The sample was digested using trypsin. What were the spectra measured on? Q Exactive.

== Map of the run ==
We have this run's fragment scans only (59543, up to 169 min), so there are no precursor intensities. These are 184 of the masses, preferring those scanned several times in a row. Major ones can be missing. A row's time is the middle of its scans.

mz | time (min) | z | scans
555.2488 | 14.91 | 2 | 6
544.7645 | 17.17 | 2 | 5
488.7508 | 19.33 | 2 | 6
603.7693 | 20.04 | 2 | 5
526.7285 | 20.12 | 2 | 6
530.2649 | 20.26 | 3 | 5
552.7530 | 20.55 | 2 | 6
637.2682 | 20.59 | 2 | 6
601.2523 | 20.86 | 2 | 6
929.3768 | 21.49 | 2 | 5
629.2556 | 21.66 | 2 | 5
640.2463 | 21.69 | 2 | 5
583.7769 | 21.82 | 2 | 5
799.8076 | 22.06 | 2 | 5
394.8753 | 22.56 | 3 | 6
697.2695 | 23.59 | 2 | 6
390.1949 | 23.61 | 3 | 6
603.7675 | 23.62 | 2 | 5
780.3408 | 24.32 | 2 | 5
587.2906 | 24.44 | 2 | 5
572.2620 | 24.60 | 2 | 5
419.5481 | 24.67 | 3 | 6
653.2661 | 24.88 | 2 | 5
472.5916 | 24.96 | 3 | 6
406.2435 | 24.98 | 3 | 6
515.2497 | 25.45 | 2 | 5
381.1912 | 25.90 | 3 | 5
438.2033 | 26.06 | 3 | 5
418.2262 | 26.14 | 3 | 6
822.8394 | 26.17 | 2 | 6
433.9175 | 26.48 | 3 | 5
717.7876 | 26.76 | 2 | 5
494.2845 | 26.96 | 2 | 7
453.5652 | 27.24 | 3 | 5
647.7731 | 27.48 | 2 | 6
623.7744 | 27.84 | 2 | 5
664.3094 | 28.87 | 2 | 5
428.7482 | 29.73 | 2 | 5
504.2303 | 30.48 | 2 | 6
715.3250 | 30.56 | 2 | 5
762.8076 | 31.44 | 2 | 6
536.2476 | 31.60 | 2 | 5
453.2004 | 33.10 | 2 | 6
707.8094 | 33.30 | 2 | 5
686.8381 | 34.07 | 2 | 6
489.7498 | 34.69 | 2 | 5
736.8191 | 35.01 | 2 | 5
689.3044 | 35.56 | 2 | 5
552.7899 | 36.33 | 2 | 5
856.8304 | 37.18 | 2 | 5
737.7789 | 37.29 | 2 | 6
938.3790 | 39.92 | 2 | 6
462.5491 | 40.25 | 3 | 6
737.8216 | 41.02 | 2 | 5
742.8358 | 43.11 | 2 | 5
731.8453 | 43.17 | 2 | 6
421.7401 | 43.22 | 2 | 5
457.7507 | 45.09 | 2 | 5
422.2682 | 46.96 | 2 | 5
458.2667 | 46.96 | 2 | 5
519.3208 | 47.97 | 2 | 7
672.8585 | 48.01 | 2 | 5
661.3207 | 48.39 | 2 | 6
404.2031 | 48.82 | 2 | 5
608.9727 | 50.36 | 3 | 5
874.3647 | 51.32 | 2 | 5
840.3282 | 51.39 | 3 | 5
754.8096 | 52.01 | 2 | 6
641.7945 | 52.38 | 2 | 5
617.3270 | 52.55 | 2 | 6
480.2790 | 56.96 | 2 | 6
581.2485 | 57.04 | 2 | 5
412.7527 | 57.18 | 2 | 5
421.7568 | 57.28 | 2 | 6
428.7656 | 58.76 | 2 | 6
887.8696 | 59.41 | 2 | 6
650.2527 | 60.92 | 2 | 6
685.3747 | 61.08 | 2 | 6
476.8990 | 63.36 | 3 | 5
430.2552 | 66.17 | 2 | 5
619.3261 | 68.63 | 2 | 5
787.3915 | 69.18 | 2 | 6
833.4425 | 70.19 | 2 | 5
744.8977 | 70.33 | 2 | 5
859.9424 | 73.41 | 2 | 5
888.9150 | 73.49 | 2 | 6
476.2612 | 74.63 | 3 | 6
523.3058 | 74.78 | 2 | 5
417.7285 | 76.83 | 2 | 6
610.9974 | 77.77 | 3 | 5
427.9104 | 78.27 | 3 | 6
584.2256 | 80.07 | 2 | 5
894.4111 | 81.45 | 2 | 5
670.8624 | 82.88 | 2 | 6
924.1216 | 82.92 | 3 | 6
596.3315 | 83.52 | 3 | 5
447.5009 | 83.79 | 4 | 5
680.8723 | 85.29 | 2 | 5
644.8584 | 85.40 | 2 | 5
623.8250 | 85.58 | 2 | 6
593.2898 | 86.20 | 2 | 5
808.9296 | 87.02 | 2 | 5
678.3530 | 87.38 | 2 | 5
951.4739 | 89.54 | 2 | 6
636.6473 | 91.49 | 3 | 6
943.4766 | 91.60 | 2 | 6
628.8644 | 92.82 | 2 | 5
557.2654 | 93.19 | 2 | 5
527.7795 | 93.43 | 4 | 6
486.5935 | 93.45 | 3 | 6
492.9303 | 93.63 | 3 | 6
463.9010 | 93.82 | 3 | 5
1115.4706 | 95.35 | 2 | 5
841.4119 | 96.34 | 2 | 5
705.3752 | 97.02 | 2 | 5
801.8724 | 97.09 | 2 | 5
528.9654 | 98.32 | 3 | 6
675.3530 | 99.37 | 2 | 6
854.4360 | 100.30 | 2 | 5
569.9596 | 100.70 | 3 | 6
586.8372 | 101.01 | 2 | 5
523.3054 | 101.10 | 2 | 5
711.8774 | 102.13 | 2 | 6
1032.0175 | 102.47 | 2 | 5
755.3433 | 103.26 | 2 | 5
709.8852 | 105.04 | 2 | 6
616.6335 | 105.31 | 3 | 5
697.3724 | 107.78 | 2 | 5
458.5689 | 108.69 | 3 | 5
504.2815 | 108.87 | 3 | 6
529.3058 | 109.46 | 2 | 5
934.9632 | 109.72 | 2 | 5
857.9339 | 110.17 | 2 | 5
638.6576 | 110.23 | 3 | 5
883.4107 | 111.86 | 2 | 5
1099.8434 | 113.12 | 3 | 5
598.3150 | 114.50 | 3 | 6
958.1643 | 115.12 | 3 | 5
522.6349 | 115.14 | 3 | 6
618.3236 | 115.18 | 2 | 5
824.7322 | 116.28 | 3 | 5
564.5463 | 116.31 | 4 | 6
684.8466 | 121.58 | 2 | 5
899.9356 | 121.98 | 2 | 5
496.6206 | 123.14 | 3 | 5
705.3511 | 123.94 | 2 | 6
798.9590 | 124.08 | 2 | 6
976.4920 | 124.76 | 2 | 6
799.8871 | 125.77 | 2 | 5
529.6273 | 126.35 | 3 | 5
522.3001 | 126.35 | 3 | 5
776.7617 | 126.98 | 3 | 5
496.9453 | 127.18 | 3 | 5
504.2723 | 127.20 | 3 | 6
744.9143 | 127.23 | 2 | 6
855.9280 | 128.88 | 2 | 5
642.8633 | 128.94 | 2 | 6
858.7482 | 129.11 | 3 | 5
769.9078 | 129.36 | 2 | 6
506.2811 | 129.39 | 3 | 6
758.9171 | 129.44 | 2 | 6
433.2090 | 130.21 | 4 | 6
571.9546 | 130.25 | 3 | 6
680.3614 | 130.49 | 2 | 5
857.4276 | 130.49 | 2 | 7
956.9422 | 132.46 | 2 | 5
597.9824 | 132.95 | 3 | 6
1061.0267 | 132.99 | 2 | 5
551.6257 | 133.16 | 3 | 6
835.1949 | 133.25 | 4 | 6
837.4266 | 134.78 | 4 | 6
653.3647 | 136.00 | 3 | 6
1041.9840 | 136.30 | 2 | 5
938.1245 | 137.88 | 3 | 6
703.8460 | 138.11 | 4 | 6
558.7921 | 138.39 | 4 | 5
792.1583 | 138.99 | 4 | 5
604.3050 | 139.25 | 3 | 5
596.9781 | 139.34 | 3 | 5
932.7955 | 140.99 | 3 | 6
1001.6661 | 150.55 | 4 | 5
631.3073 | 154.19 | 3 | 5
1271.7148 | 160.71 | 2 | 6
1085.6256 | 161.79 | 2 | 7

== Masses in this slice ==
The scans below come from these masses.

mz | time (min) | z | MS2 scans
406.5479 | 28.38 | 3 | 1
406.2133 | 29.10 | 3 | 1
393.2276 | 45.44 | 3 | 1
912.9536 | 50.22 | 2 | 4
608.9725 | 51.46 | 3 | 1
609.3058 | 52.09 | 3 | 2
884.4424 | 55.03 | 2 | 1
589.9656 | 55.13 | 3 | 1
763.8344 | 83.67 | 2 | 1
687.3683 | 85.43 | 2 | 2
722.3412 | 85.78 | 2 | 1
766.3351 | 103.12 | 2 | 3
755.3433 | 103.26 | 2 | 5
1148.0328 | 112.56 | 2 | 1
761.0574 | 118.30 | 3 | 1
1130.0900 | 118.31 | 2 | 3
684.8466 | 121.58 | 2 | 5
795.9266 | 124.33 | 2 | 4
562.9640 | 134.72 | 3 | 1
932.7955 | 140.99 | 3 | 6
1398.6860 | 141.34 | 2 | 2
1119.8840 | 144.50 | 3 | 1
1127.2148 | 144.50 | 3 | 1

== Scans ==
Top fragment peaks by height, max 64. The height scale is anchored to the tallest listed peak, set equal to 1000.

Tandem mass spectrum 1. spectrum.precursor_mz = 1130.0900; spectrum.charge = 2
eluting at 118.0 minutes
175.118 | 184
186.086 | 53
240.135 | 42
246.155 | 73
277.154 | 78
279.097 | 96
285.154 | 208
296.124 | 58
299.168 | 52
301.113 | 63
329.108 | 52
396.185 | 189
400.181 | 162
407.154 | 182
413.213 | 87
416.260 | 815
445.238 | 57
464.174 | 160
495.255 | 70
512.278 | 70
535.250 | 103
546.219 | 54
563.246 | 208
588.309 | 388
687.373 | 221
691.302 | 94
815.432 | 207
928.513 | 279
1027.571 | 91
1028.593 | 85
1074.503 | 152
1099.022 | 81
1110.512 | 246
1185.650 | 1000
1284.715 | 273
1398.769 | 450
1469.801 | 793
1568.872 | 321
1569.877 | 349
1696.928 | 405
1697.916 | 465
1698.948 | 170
Peak assignments: 175.118 (y1); 186.086 (int. QG); 246.155 (y2); 279.097 (b2); 285.154 (int. QGV); 299.168 (int. QVA); 301.113 (int. DQG); 400.181 (int. DQGV); 407.154 (b3); 413.213 (int. QGVQ); 416.260 (y4); 464.174 (b4); 535.250 (a5); 546.219 (b5-NH3); 563.246 (b5); 588.309 (y6); 687.373 (y7); 691.302 (b6); 815.432 (y8); 928.513 (y9); 1027.571 (y10); 1074.503 (b10); 1185.650 (y12); 1284.715 (y13); 1398.769 (y14); 1469.801 (y15); 1568.872 (y16); 1569.877 (y16 isotope); 1696.928 (y17)
Call: YDQGVQVANVGTVLQVGDGIAR (0.99)

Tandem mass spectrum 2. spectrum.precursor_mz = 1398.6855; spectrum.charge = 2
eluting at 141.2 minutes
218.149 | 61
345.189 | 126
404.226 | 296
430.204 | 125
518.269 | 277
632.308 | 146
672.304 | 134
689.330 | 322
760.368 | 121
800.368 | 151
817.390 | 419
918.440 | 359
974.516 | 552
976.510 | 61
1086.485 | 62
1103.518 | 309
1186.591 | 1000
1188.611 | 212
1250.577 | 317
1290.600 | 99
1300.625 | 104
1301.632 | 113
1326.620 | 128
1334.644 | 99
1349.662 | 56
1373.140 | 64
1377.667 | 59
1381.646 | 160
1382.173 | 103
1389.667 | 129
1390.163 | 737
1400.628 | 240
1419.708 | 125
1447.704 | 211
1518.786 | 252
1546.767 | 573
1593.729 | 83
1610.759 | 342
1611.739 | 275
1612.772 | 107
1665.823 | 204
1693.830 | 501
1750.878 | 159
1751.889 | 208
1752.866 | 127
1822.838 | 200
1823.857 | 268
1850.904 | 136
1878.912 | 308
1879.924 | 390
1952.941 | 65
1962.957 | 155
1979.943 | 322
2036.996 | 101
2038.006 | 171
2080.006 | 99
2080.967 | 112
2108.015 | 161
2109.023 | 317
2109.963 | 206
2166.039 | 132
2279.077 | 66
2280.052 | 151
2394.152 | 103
Peak assignments: no ion series assigned
Call: unassigned

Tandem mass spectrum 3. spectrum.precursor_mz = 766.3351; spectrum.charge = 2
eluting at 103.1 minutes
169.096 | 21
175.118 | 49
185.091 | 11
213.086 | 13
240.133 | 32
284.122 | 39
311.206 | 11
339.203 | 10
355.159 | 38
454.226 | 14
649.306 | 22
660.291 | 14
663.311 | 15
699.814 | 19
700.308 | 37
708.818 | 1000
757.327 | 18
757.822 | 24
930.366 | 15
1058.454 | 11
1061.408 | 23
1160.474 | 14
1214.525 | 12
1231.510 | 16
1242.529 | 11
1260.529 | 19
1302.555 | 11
Peak assignments: 169.096 (int. PA); 175.118 (y1); 185.091 (a2); 213.086 (b2); 240.133 (int. PAA); 284.122 (b3); 339.203 (int. PAAV); 355.159 (b4); 454.226 (b5); 649.306 (y5); 660.291 (y11++); 699.814 (y12-H2O++); 700.308 (y12-NH3++); 708.818 (y12++); 757.327 (precursor-H2O++); 757.822 (precursor-NH3++); 930.366 (y7-NH3); 1061.408 (y8-NH3); 1160.474 (y9-NH3); 1231.510 (y10-NH3); 1302.555 (y11-NH3)
Call: DPAAVMFEINSC[+57.0215]R + a sodium ion in place of a proton (+21.982 Da) (site open) (0.90)

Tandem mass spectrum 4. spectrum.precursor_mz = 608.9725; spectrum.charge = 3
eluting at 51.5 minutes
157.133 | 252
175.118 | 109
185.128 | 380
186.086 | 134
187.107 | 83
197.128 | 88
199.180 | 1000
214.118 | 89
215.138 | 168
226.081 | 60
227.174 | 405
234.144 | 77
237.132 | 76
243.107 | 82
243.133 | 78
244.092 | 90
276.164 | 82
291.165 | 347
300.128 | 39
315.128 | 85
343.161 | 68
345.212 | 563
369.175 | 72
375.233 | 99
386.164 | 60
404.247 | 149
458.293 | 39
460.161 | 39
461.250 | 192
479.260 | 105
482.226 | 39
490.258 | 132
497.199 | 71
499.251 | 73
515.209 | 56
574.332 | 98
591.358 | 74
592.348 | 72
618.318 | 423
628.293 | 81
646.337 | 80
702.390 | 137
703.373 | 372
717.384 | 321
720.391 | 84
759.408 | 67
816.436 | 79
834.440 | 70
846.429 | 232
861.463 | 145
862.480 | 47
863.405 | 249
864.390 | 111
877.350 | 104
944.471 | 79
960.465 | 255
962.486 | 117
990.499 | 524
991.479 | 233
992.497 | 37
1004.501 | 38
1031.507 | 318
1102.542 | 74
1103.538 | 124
Peak assignments: 215.138 (a2); 234.144 (y2); 243.107 (int. QGG); 243.133 (b2); 291.165 (y3); 300.128 (int. GNQ); 404.247 (y4); 460.161 (int. QC[+57.0215]GN); 461.250 (b4-H2O); 479.260 (b4); 574.332 (b5-H2O); 592.348 (b5); 702.390 (b6-H2O); 703.373 (y7); 720.391 (b6); 759.408 (b7-H2O); 816.436 (b8-H2O); 834.440 (b8); 863.405 (y8); 991.479 (y9)
Call: EIVHIQGGQC[+57.0215]GNQIGSK (0.98)

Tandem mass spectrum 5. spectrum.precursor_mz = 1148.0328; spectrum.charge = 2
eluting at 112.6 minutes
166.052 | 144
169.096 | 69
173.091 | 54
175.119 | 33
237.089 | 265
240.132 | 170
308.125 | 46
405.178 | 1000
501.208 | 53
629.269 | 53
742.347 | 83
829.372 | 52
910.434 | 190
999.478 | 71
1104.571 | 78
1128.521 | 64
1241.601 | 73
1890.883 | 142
Peak assignments: 169.096 (int. PA); 237.089 (y2); 308.125 (y3); 405.178 (y4); 501.208 (b4); 629.269 (b5); 742.347 (b6); 829.372 (b7); 910.434 (b8-H2O); 999.478 (b9); 1128.521 (b10); 1241.601 (b11); 1890.883 (b17)
Call: AYHEQLSVAEITNSAFEPASM (0.99)

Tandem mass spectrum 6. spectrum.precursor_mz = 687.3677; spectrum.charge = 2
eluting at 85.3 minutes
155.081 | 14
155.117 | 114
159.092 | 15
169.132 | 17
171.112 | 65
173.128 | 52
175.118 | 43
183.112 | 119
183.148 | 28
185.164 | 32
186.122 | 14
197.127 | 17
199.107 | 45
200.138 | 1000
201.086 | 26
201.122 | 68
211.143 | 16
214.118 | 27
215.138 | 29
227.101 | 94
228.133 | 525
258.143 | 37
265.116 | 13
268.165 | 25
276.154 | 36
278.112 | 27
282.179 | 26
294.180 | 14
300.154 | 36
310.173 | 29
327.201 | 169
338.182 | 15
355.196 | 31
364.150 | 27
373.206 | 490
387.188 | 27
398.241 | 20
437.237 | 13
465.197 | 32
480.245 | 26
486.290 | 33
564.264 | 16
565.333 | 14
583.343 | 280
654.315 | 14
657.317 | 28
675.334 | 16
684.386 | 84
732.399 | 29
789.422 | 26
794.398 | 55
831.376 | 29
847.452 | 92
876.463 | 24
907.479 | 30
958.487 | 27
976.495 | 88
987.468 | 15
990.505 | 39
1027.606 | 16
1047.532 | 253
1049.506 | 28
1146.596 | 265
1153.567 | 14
Peak assignments: 171.112 (int. VA); 183.148 (int. PL-CO); 199.107 (int. TP); 200.138 (a2); 201.086 (int. AE); 211.143 (int. PL); 227.101 (int. PE); 228.133 (b2); 258.143 (y2-H2O); 265.116 (int. YT); 276.154 (y2); 300.154 (int. VAE); 310.173 (b3-NH3); 327.201 (b3); 355.196 (y3-H2O); 364.150 (int. AEY); 373.206 (y3); 398.241 (b4); 437.237 (int. PLPE); 465.197 (int. AEYT); 486.290 (y4); 565.333 (y5-H2O); 583.343 (y5); 684.386 (y6); 847.452 (y7); 958.487 (y8-H2O); 976.495 (y8); 1047.532 (y9); 1146.596 (y10)
Call: NIVAEYTPLPEK (0.99)

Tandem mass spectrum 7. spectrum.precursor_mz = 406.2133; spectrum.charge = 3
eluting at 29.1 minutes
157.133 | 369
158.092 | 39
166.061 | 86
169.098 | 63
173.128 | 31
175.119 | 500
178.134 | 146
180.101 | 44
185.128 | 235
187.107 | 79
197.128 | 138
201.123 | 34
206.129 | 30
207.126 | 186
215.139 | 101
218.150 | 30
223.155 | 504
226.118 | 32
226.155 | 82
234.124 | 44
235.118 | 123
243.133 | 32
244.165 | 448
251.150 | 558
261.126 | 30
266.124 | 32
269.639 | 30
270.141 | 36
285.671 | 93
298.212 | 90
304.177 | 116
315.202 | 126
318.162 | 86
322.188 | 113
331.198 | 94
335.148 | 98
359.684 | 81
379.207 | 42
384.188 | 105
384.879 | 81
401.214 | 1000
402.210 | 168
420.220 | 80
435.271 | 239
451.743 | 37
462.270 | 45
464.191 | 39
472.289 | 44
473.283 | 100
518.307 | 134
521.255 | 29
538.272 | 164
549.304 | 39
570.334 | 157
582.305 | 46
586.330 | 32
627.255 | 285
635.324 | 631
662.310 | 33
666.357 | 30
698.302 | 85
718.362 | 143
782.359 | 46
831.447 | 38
Peak assignments: 157.133 (int. LA-CO); 158.092 (y1-NH3); 175.119 (y1); 185.128 (int. LA); 223.155 (a2); 235.118 (int. PH); 251.150 (b2); 261.126 (y4-NH3++); 269.639 (y4++); 298.212 (int. LAI); 304.177 (b3-H2O); 322.188 (b3); 384.188 (y3-NH3); 384.879 (precursor-CH4SO+++); 401.214 (y3); 435.271 (b4); 518.307 (b5-CH4SO); 538.272 (y4); 582.305 (b5); 635.324 (y5); 718.362 (y6-CH4SO); 782.359 (y6); 831.447 (y7-CH4SO)
Call: HLAIM[+15.9949]PHPER (0.99)

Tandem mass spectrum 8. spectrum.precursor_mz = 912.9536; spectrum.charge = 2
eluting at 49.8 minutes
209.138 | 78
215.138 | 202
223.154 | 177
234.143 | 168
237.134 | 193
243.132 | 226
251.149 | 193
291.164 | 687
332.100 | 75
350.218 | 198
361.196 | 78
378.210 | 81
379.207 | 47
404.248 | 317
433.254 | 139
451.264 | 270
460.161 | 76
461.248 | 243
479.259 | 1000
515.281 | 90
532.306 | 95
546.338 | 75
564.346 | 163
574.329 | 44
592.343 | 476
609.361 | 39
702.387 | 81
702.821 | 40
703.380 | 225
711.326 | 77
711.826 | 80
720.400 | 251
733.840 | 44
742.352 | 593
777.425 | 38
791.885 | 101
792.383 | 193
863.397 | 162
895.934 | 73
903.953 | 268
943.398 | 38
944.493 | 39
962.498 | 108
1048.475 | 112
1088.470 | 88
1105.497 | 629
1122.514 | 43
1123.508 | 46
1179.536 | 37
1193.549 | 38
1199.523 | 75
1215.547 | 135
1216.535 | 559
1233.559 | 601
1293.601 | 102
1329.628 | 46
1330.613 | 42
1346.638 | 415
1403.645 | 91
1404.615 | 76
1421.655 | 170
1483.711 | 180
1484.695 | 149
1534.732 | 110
The same neutral mass as scan 4, at another charge, but 2 min earlier. The peaks in common include that scan's b2, b4, b5, b6, y2, y3, y4 and y8.
Peak assignments: 209.138 (int. VH-CO); 215.138 (a2); 223.154 (int. HI-CO); 234.143 (y2); 237.134 (int. VH); 243.132 (b2); 251.149 (int. HI); 291.164 (y3); 332.100 (int. C[+57.0215]GN); 350.218 (int. IVH); 379.207 (int. HIQ); 404.248 (y4); 451.264 (a4); 460.161 (int. QC[+57.0215]GN); 461.248 (b4-H2O); 479.259 (b4); 515.281 (y5-NH3); 532.306 (y5); 564.346 (a5); 574.329 (b5-H2O); 592.343 (b5); 702.387 (b6-H2O); 702.821 (b13-NH3++); 711.326 (b13++); 711.826 (b13++ isotope); 720.400 (b6); 733.840 (y14-NH3++); 742.352 (y14++); 777.425 (b7); 791.885 (y15++); 863.397 (y8); 903.953 (precursor-H2O++); 944.493 (b9-H2O); 962.498 (b9); 1048.475 (y10); 1088.470 (y11-NH3); 1105.497 (y11); 1215.547 (y12-H2O); 1216.535 (y12-NH3); 1233.559 (y12); 1293.601 (b12); 1346.638 (y13); 1403.645 (b13-H2O); 1404.615 (b13-NH3); 1421.655 (b13); 1483.711 (y14); 1534.732 (b14)
Call: EIVHIQGGQC[+57.0215]GNQIGSK (0.99)

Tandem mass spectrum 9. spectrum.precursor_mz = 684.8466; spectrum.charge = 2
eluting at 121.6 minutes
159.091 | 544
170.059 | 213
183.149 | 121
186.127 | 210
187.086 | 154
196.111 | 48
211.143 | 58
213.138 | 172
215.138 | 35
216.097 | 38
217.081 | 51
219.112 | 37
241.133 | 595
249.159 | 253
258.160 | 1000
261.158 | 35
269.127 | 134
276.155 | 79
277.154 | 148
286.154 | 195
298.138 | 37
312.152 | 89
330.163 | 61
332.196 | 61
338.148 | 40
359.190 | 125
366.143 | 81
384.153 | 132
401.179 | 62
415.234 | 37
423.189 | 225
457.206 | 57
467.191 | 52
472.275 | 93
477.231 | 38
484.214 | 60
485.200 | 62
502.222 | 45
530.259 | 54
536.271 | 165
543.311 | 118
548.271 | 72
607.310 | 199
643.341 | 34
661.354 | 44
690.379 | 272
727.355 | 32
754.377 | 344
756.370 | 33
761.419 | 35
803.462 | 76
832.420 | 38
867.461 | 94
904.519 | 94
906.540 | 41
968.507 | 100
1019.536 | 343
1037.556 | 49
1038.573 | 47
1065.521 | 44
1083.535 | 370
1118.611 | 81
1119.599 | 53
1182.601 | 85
Peak assignments: 159.091 (Imm-W); 258.160 (a2); 276.155 (y2); 286.154 (b2); 312.152 (int. DTI-H2O); 330.163 (int. DTI); 401.179 (b3); 477.231 (int. DTIF); 484.214 (b4-H2O); 502.222 (b4); 607.310 (y5); 754.377 (y6); 867.461 (y7); 968.507 (y8); 1065.521 (y9-H2O); 1083.535 (y9); 1182.601 (y10)
Call: WVDTIFSLMEK (0.99)

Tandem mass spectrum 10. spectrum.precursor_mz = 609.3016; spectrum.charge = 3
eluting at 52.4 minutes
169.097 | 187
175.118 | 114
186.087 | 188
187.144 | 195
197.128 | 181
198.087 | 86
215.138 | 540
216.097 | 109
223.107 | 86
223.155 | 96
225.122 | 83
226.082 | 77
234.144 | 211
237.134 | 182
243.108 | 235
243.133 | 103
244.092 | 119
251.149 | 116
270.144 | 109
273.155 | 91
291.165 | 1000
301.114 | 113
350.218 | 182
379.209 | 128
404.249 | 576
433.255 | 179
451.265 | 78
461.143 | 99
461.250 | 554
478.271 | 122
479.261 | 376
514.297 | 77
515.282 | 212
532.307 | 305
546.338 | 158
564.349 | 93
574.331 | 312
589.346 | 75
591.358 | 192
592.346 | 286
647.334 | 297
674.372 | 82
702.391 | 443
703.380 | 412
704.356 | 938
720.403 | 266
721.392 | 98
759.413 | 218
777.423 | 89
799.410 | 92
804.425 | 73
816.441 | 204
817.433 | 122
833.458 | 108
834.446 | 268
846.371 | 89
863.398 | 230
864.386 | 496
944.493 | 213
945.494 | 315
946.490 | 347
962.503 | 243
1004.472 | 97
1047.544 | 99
Compared with scan 4, the neutral mass is about 0.99 Da heavier. The peaks in common include that scan's b2, b4, b5, b6, b8, y2, y3 and y4. Moved by the same mass: that scan's y7 to 704.356, y8 to 864.386.
Peak assignments: 186.087 (int. QG); 215.138 (a2); 216.097 (int. N[+0.9840]Q-CO); 223.155 (int. HI-CO); 225.122 (b2-H2O); 234.144 (y2); 237.134 (int. VH); 243.108 (int. QGG); 243.133 (b2); 244.092 (int. N[+0.9840]Q); 251.149 (int. HI); 273.155 (y3-H2O); 291.165 (y3); 301.114 (int. GN[+0.9840]Q); 350.218 (int. IVH); 379.209 (int. HIQ); 404.249 (y4); 451.265 (a4); 461.143 (int. QC[+57.0215]GN[+0.9840]); 461.250 (b4-H2O); 479.261 (b4); 514.297 (y5-H2O); 515.282 (y5-NH3); 532.307 (y5); 564.349 (a5); 574.331 (b5-H2O); 592.346 (b5); 647.334 (y6); 702.391 (b6-H2O); 703.380 (b6-NH3); 704.356 (y7); 720.403 (b6); 759.413 (b7-H2O); 777.423 (b7); 816.441 (b8-H2O); 834.446 (b8); 846.371 (y8-H2O); 864.386 (y8); 944.493 (b9-H2O); 962.503 (b9)
Call: EIVHIQGGQC[+57.0215]GN[+0.9840]QIGSK (0.99)

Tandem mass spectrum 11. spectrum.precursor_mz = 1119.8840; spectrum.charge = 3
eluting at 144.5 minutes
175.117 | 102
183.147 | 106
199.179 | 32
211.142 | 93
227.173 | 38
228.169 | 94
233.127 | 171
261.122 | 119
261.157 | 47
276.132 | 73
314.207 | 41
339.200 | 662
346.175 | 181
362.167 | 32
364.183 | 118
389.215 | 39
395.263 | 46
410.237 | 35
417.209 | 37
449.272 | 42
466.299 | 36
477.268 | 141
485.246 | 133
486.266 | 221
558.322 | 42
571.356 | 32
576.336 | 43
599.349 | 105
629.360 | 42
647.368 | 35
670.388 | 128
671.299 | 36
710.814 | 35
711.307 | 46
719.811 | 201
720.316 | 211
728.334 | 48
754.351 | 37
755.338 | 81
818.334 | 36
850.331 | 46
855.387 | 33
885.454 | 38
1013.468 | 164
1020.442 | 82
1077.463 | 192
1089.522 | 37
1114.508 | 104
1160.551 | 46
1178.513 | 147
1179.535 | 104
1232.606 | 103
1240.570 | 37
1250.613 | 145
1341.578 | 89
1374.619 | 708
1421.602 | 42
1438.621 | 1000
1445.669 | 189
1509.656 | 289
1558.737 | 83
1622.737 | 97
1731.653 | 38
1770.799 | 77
Peak assignments: 175.117 (y1); 183.147 (int. PL-CO); 199.179 (int. II-CO); 211.142 (int. PL); 227.173 (int. II); 233.127 (int. PY-CO); 261.122 (int. PY); 261.157 (int. FL); 276.132 (int. QF); 314.207 (int. SII); 339.200 (int. PLQ); 346.175 (b3-H2O); 362.167 (int. PYT); 364.183 (b3); 389.215 (int. LQF); 410.237 (int. APLQ); 449.272 (a4); 477.268 (b4); 485.246 (y3); 486.266 (int. PLQF); 558.322 (b5-H2O); 576.336 (b5); 599.349 (int. PLQFL); 629.360 (b6-H2O); 647.368 (b6); 670.388 (int. PLQFLA); 671.299 (y11++); 710.814 (y12-H2O++); 711.307 (y12-NH3++); 719.811 (y12++); 720.316 (y12++ isotope); 754.351 (y6-CH4SO); 755.338 (y13++); 818.334 (y6); 1013.468 (y9-CH4SO); 1020.442 (y8); 1077.463 (y9); 1114.508 (y10-CH4SO); 1178.513 (y10); 1232.606 (b13-H2O); 1250.613 (b13); 1341.578 (y11); 1374.619 (y12-CH4SO); 1421.602 (y12-NH3); 1438.621 (y12); 1509.656 (y13); 1558.737 (y14-CH4SO); 1622.737 (y14)
Call: YSIIVASTASDAAPLQFLAPYTGTTM[+15.9949]GEYFR (0.99)

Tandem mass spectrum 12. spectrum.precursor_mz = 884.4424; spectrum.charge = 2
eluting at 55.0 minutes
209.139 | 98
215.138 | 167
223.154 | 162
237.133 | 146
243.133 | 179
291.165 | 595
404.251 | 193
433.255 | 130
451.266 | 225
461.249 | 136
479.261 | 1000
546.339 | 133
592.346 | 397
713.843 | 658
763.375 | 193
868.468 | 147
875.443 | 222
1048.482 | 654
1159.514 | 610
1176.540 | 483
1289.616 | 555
Relative to scan 8, this peptide measures about 57.02 Da lighter. Shared peaks include that scan's b2, b4, b5, y3 and y4. Moved by the same mass, divided by the ion's charge: scan 8's y11 to 1048.482, y12 to 1176.540, y13 to 1289.616, y14++ to 713.843, y15++ to 763.375.
Peak assignments: 209.139 (int. VH-CO); 215.138 (a2); 237.133 (int. VH); 243.133 (b2); 291.165 (y3); 404.251 (y4); 451.266 (a4); 461.249 (b4-H2O); 479.261 (b4); 592.346 (b5); 713.843 (y14++); 763.375 (y15++); 875.443 (precursor-H2O++); 1048.482 (y11); 1159.514 (y12-NH3); 1176.540 (y12); 1289.616 (y13)
Call: EIVHIQGGQCGNQIGSK (0.90)

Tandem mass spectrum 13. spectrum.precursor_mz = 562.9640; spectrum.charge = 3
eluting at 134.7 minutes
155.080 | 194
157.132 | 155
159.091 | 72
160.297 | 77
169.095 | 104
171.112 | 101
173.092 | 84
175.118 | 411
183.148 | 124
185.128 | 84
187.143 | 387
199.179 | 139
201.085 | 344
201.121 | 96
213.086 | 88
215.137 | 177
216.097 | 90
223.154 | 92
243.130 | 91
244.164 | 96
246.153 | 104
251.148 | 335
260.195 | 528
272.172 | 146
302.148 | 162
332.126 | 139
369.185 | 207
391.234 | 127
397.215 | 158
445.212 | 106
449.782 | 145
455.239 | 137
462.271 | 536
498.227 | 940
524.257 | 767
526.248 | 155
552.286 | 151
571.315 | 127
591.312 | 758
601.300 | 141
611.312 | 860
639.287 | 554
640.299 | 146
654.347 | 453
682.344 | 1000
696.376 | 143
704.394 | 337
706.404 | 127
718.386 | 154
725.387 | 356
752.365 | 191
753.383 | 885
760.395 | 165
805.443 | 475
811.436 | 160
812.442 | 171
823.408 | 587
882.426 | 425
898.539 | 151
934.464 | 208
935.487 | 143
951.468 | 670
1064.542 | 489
Peak assignments: 169.095 (b2); 175.118 (y1); 246.153 (y2); 302.148 (int. PGF); 524.257 (y4); 552.286 (int. PGFIH); 601.300 (y10++); 639.287 (y5); 718.386 (b7-H2O); 752.365 (y6); 823.408 (y7); 935.487 (b9); 951.468 (y8); 1064.542 (y9)
Call: APGFIHLQALDFMAR (0.99)
Likely also present: RPDELAAETIEAMLK (3+), giving 260.195 (y2); 369.185 (b3); 391.234 (y3); 462.271 (y4); 498.227 (b4); 591.312 (y5); 611.312 (b5); 682.344 (b6); 704.394 (y6); 753.383 (b7); 805.443 (y7); 882.426 (b8)

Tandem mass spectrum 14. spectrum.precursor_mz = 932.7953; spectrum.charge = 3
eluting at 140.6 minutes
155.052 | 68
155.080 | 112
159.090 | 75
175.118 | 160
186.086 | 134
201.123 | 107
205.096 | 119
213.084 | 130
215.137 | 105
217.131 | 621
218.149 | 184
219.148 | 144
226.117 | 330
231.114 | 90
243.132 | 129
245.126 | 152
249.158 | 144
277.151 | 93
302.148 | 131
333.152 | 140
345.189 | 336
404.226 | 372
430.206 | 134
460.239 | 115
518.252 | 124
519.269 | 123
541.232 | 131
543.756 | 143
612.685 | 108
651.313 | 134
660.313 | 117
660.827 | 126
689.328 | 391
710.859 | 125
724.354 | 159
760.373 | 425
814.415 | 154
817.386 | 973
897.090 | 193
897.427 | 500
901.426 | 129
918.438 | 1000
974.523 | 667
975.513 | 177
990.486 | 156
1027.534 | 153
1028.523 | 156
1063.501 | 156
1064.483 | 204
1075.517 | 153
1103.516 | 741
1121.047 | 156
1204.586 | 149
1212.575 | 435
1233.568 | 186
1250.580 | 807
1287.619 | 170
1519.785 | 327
Peak assignments: no ion series assigned
Call: no peptide assigned

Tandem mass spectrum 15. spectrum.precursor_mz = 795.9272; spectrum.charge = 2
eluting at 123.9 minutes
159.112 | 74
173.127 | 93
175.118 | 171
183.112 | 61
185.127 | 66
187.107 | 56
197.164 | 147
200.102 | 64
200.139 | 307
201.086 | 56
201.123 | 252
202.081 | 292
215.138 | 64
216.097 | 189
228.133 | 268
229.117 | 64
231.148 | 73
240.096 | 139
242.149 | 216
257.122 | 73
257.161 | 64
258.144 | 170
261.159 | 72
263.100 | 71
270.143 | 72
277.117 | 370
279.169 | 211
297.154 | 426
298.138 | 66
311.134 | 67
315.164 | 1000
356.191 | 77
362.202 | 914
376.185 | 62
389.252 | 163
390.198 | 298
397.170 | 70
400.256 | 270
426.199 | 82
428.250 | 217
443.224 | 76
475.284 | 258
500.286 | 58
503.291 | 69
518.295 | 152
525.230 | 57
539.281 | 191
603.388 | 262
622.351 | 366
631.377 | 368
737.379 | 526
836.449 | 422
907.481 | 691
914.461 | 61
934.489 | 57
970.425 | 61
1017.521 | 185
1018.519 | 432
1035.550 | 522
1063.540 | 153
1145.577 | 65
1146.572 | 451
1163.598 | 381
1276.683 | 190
Peak assignments: 173.127 (a2); 183.112 (b2-H2O); 200.102 (int. QA); 200.139 (int. NL-CO); 201.123 (b2); 202.081 (int. SN); 216.097 (int. SQ); 228.133 (int. NL); 242.149 (int. LQ); 257.122 (int. QQ); 257.161 (y2-H2O); 258.144 (y2-NH3); 261.159 (int. FI); 263.100 (int. DF); 297.154 (b3-H2O); 298.138 (b3-NH3); 315.164 (b3); 356.191 (int. NLQ); 362.202 (y3); 376.185 (int. DFI); 400.256 (a4); 428.250 (b4); 443.224 (int. SNLQ); 475.284 (y4); 539.281 (b5-NH3); 622.351 (y5); 737.379 (y6); 836.449 (y7); 907.481 (y8); 1017.521 (y9-H2O); 1018.519 (y9-NH3); 1035.550 (y9); 1145.577 (y10-H2O); 1146.572 (y10-NH3); 1163.598 (y10); 1276.683 (y11)
Call: ISNLQQAVDFISQK (0.99)

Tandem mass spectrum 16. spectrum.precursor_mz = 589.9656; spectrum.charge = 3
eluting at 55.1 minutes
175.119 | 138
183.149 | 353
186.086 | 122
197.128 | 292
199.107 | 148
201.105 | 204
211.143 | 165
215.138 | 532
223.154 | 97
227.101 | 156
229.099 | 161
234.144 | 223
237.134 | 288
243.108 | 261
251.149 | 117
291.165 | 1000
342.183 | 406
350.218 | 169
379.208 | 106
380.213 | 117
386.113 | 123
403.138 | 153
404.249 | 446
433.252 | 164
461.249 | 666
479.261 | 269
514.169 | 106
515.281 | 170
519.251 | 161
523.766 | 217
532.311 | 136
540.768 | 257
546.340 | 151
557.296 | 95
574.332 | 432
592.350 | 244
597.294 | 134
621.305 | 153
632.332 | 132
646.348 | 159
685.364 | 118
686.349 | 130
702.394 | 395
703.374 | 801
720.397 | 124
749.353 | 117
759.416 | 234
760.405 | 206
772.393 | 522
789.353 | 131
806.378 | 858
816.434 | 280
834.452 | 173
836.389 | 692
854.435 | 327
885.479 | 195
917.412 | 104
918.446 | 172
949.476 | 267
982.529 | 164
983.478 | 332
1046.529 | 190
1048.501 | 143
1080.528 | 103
Same neutral mass as scan 12, at another charge and at about the same time. The peaks in common include that scan's b4, b5, y3, y4 and y11.
Peak assignments: 186.086 (int. QG); 215.138 (a2); 223.154 (int. HI-CO); 234.144 (y2); 237.134 (int. VH); 243.108 (int. NQ); 251.149 (int. HI); 291.165 (y3); 350.218 (int. IVH); 379.208 (int. HIQ); 380.213 (b7-H2O++); 403.138 (int. QCGN); 404.249 (y4); 461.249 (b4-H2O); 479.261 (b4); 515.281 (y5-NH3); 532.311 (y5); 574.332 (b5-H2O); 592.350 (b5); 646.348 (y6); 685.364 (y7-H2O); 686.349 (y7-NH3); 702.394 (b6-H2O); 703.374 (y7); 720.397 (b6); 759.416 (b7-H2O); 760.405 (b7-NH3); 789.353 (y8-NH3); 806.378 (y8); 816.434 (b8-H2O); 834.452 (b8); 917.412 (y9-NH3); 1048.501 (y11)
Call: EIVHIQGGQCGNQIGSK (0.99)

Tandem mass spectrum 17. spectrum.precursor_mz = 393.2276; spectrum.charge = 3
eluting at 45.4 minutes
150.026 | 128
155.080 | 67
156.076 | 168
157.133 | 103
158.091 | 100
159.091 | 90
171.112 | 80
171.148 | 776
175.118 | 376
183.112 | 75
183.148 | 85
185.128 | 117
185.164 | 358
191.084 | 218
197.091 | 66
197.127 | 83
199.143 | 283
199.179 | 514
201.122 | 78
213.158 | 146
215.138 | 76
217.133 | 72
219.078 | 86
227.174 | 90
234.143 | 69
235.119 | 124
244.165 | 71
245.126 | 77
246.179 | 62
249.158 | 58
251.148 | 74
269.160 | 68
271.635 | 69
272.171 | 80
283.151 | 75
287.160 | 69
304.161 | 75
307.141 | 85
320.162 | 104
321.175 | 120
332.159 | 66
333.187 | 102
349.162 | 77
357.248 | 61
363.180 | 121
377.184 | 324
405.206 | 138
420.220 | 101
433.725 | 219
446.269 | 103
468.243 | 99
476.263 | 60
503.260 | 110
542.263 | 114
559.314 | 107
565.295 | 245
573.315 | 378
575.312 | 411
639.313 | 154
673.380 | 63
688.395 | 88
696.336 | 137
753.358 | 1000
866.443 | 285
Peak assignments: 185.164 (a2); 213.158 (b2); 283.151 (y5++); 377.184 (y7++); 433.725 (y8++); 468.243 (y4); 565.295 (y5); 696.336 (y6); 753.358 (y7); 866.443 (y8)
Call: VLVLGMPGYTK (0.99)

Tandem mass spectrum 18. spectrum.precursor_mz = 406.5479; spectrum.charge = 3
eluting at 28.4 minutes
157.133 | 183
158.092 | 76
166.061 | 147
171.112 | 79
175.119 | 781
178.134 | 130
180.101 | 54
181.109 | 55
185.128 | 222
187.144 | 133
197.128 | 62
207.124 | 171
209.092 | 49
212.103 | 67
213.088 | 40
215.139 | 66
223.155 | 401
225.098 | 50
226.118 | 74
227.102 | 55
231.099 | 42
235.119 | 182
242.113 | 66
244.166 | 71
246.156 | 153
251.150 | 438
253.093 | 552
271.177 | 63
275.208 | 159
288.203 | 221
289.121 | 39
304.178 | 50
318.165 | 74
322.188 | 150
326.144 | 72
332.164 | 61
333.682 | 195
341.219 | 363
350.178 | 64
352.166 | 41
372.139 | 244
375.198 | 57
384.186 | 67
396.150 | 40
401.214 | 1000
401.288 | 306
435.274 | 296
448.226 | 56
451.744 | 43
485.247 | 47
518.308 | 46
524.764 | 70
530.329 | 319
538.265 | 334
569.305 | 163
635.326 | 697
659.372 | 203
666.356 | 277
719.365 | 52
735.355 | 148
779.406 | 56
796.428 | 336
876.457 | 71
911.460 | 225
Peak assignments: 158.092 (y1-NH3); 175.119 (y1); 223.155 (a2); 251.150 (b2); 304.178 (b3-H2O); 318.165 (y5++); 322.188 (b3); 332.164 (int. AIM[+15.9949]); 384.186 (y3-NH3); 401.214 (y3); 435.274 (b4); 448.226 (y7++); 518.308 (b5-CH4SO); 635.326 (y5)
Call: HLAIM[+15.9949]PHPER selected as M+1 (0.99)

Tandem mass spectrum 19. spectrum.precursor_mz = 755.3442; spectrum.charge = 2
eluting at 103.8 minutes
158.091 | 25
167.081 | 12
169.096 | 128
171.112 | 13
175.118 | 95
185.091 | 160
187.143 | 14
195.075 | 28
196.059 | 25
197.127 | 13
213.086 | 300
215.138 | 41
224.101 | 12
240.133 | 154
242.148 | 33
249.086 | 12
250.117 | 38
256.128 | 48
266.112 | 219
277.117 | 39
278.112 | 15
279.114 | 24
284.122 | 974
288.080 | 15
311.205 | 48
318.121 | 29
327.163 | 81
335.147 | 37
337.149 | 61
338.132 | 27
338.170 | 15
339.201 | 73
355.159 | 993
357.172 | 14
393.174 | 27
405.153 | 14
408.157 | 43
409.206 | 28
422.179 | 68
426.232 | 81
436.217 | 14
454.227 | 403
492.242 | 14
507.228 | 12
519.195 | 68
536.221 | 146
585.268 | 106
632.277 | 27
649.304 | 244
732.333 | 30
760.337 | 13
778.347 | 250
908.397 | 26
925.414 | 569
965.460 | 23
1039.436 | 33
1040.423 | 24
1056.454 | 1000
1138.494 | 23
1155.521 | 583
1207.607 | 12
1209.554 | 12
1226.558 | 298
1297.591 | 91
Against scan 3, this peptide measures about 21.98 Da lighter. Shared peaks include scan 3's b2, b3, b4, b5, y1 and y5.
Peak assignments: 158.091 (y1-NH3); 169.096 (int. PA); 171.112 (int. AV); 175.118 (y1); 185.091 (a2); 195.075 (b2-H2O); 213.086 (b2); 240.133 (int. PAA); 242.148 (int. AAV); 256.128 (a3); 266.112 (b3-H2O); 277.117 (int. FE); 279.114 (int. MF); 284.122 (b3); 318.121 (y2-NH3); 327.163 (a4); 335.147 (y2); 337.149 (b4-H2O); 339.201 (int. PAAV); 355.159 (b4); 357.172 (int. EIN); 405.153 (y3-NH3); 408.157 (int. MFE); 422.179 (y3); 426.232 (a5); 436.217 (b5-H2O); 454.227 (b5); 507.228 (int. VMFE); 519.195 (y4-NH3); 536.221 (y4); 585.268 (b6); 632.277 (y5-NH3); 649.304 (y5); 732.333 (b7); 760.337 (y6-H2O); 778.347 (y6); 925.414 (y7); 1039.436 (y8-NH3); 1056.454 (y8); 1138.494 (y9-NH3); 1155.521 (y9); 1226.558 (y10); 1297.591 (y11)
Call: DPAAVMFEINSC[+57.0215]R (0.99)

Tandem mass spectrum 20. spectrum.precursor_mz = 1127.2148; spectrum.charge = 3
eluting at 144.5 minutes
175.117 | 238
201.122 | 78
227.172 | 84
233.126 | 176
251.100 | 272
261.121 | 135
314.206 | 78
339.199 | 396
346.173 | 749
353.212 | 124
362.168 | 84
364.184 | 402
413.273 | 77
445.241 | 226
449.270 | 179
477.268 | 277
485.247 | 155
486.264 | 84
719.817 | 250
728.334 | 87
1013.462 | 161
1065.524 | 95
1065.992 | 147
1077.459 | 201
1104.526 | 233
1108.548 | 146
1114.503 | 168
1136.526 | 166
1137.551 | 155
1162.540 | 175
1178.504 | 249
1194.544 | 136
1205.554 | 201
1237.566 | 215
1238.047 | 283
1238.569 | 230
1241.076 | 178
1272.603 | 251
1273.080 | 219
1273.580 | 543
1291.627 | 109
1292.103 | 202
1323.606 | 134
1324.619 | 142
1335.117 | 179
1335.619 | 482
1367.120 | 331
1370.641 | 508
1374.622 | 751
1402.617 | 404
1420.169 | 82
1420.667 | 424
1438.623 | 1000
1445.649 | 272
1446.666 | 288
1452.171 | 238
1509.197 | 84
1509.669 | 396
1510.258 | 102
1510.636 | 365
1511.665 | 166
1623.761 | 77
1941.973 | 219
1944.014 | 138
Peak assignments: no ion series assigned
Call: unknown

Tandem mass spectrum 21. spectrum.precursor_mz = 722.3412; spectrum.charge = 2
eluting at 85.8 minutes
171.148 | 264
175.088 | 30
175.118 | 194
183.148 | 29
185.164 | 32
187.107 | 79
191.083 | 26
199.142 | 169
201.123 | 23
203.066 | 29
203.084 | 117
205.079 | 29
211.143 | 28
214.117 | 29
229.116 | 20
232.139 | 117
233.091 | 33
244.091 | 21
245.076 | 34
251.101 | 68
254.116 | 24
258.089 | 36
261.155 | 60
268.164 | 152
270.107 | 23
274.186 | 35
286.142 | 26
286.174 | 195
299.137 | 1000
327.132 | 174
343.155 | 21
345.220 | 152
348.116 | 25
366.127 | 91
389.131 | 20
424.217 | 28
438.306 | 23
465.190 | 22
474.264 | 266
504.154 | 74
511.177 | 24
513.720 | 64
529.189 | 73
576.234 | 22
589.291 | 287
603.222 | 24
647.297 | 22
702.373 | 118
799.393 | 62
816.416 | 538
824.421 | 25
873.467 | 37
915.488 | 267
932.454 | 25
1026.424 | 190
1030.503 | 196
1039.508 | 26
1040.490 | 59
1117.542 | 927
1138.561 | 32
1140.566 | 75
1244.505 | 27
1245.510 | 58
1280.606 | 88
Peak assignments: 175.118 (y1); 201.123 (int. ID-CO); 203.066 (int. SD); 214.117 (int. VN); 229.116 (int. ID); 232.139 (y2); 233.091 (int. YS-H2O); 245.076 (int. DE); 251.101 (int. YS); 299.137 (a2); 327.132 (b2); 345.220 (y3); 348.116 (int. YSD-H2O); 366.127 (int. YSD); 474.264 (y4); 511.177 (b4-H2O); 529.189 (b4); 589.291 (y5); 702.373 (y6); 799.393 (y7-NH3); 816.416 (y7); 915.488 (y8); 1030.503 (y9); 1117.542 (y10); 1280.606 (y11)
Call: YYSDVNIDEIGR (0.99)

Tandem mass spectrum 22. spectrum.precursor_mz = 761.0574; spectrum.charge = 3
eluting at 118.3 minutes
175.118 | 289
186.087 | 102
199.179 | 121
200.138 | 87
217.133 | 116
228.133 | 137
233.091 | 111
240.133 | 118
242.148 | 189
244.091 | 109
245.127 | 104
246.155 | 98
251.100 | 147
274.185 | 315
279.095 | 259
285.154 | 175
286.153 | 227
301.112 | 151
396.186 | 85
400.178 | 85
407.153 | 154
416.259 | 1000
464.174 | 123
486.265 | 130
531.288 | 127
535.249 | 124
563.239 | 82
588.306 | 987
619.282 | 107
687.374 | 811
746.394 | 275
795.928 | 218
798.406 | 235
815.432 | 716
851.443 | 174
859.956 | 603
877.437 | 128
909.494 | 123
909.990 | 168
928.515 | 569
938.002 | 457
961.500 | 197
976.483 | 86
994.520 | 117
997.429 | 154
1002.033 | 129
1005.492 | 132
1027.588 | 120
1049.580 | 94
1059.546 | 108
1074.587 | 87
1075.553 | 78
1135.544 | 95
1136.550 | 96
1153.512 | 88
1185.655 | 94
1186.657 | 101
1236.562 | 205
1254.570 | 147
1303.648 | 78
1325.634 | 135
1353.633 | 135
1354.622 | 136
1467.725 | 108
Peak assignments: no ion series assigned
Call: not identified

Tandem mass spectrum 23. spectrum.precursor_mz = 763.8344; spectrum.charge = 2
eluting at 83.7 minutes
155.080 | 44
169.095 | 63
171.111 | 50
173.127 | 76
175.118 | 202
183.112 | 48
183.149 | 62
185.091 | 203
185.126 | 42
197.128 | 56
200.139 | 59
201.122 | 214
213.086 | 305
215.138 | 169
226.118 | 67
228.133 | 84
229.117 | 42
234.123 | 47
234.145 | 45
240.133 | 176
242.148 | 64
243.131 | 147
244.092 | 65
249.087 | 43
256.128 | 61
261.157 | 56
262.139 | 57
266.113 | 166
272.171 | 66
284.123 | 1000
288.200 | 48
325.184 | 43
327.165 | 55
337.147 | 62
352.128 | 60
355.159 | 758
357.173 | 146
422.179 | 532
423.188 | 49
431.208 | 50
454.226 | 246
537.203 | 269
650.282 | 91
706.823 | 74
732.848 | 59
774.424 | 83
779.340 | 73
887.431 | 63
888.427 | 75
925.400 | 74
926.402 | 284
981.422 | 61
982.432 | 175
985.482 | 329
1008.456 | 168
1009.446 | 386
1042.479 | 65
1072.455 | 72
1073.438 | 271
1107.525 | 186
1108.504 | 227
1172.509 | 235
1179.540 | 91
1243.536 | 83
Against scan 19, the neutral mass is about 16.98 Da heavier. The peaks in common include scan 19's b2, b3, b4, b5, y1 and y3. Moved by the same mass: that scan's y8 to 1073.438, y9 to 1172.509, y10 to 1243.536.
Peak assignments: 169.095 (int. PA); 171.111 (int. AV); 175.118 (y1); 185.091 (a2); 201.122 (int. IN[+0.9840]-CO); 213.086 (b2); 215.138 (int. EI-CO); 229.117 (int. IN[+0.9840]); 240.133 (int. PAA); 242.148 (int. AAV); 243.131 (int. EI); 256.128 (a3); 266.113 (b3-H2O); 284.123 (b3); 327.165 (a4); 337.147 (b4-H2O); 355.159 (b4); 422.179 (y3); 454.226 (b5); 537.203 (y4); 650.282 (y5); 779.340 (y6); 926.402 (y7); 1073.438 (y8); 1108.504 (y9-CH4SO); 1172.509 (y9); 1179.540 (y10-CH4SO); 1243.536 (y10)
Call: DPAAVM[+15.9949]FEIN[+0.9840]SC[+57.0215]R (0.99)

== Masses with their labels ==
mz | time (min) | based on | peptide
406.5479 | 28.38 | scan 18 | HLAIM[+15.9949]PHPER selected as M+1
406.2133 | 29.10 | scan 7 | HLAIM[+15.9949]PHPER
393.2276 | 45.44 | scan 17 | VLVLGMPGYTK
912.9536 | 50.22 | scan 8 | EIVHIQGGQC[+57.0215]GNQIGSK
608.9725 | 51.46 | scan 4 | EIVHIQGGQC[+57.0215]GNQIGSK
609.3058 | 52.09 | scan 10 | EIVHIQGGQC[+57.0215]GN[+0.9840]QIGSK
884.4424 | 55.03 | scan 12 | EIVHIQGGQCGNQIGSK
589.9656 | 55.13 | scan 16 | EIVHIQGGQCGNQIGSK
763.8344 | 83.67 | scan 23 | DPAAVM[+15.9949]FEIN[+0.9840]SC[+57.0215]R
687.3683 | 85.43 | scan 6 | NIVAEYTPLPEK
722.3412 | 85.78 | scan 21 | YYSDVNIDEIGR
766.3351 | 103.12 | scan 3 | DPAAVMFEINSC[+57.0215]R plus a sodium ion in place of a proton (+21.982 Da), site not determined
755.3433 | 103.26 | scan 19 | DPAAVMFEINSC[+57.0215]R
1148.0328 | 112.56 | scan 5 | AYHEQLSVAEITNSAFEPASM
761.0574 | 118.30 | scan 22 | not assigned
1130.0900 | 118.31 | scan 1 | YDQGVQVANVGTVLQVGDGIAR
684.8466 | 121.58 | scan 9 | WVDTIFSLMEK
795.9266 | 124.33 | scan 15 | ISNLQQAVDFISQK
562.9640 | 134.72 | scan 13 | APGFIHLQALDFMAR
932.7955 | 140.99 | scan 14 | not assigned
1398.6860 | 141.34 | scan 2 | not assigned
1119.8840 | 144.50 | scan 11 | YSIIVASTASDAAPLQFLAPYTGTTM[+15.9949]GEYFR
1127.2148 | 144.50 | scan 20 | not assigned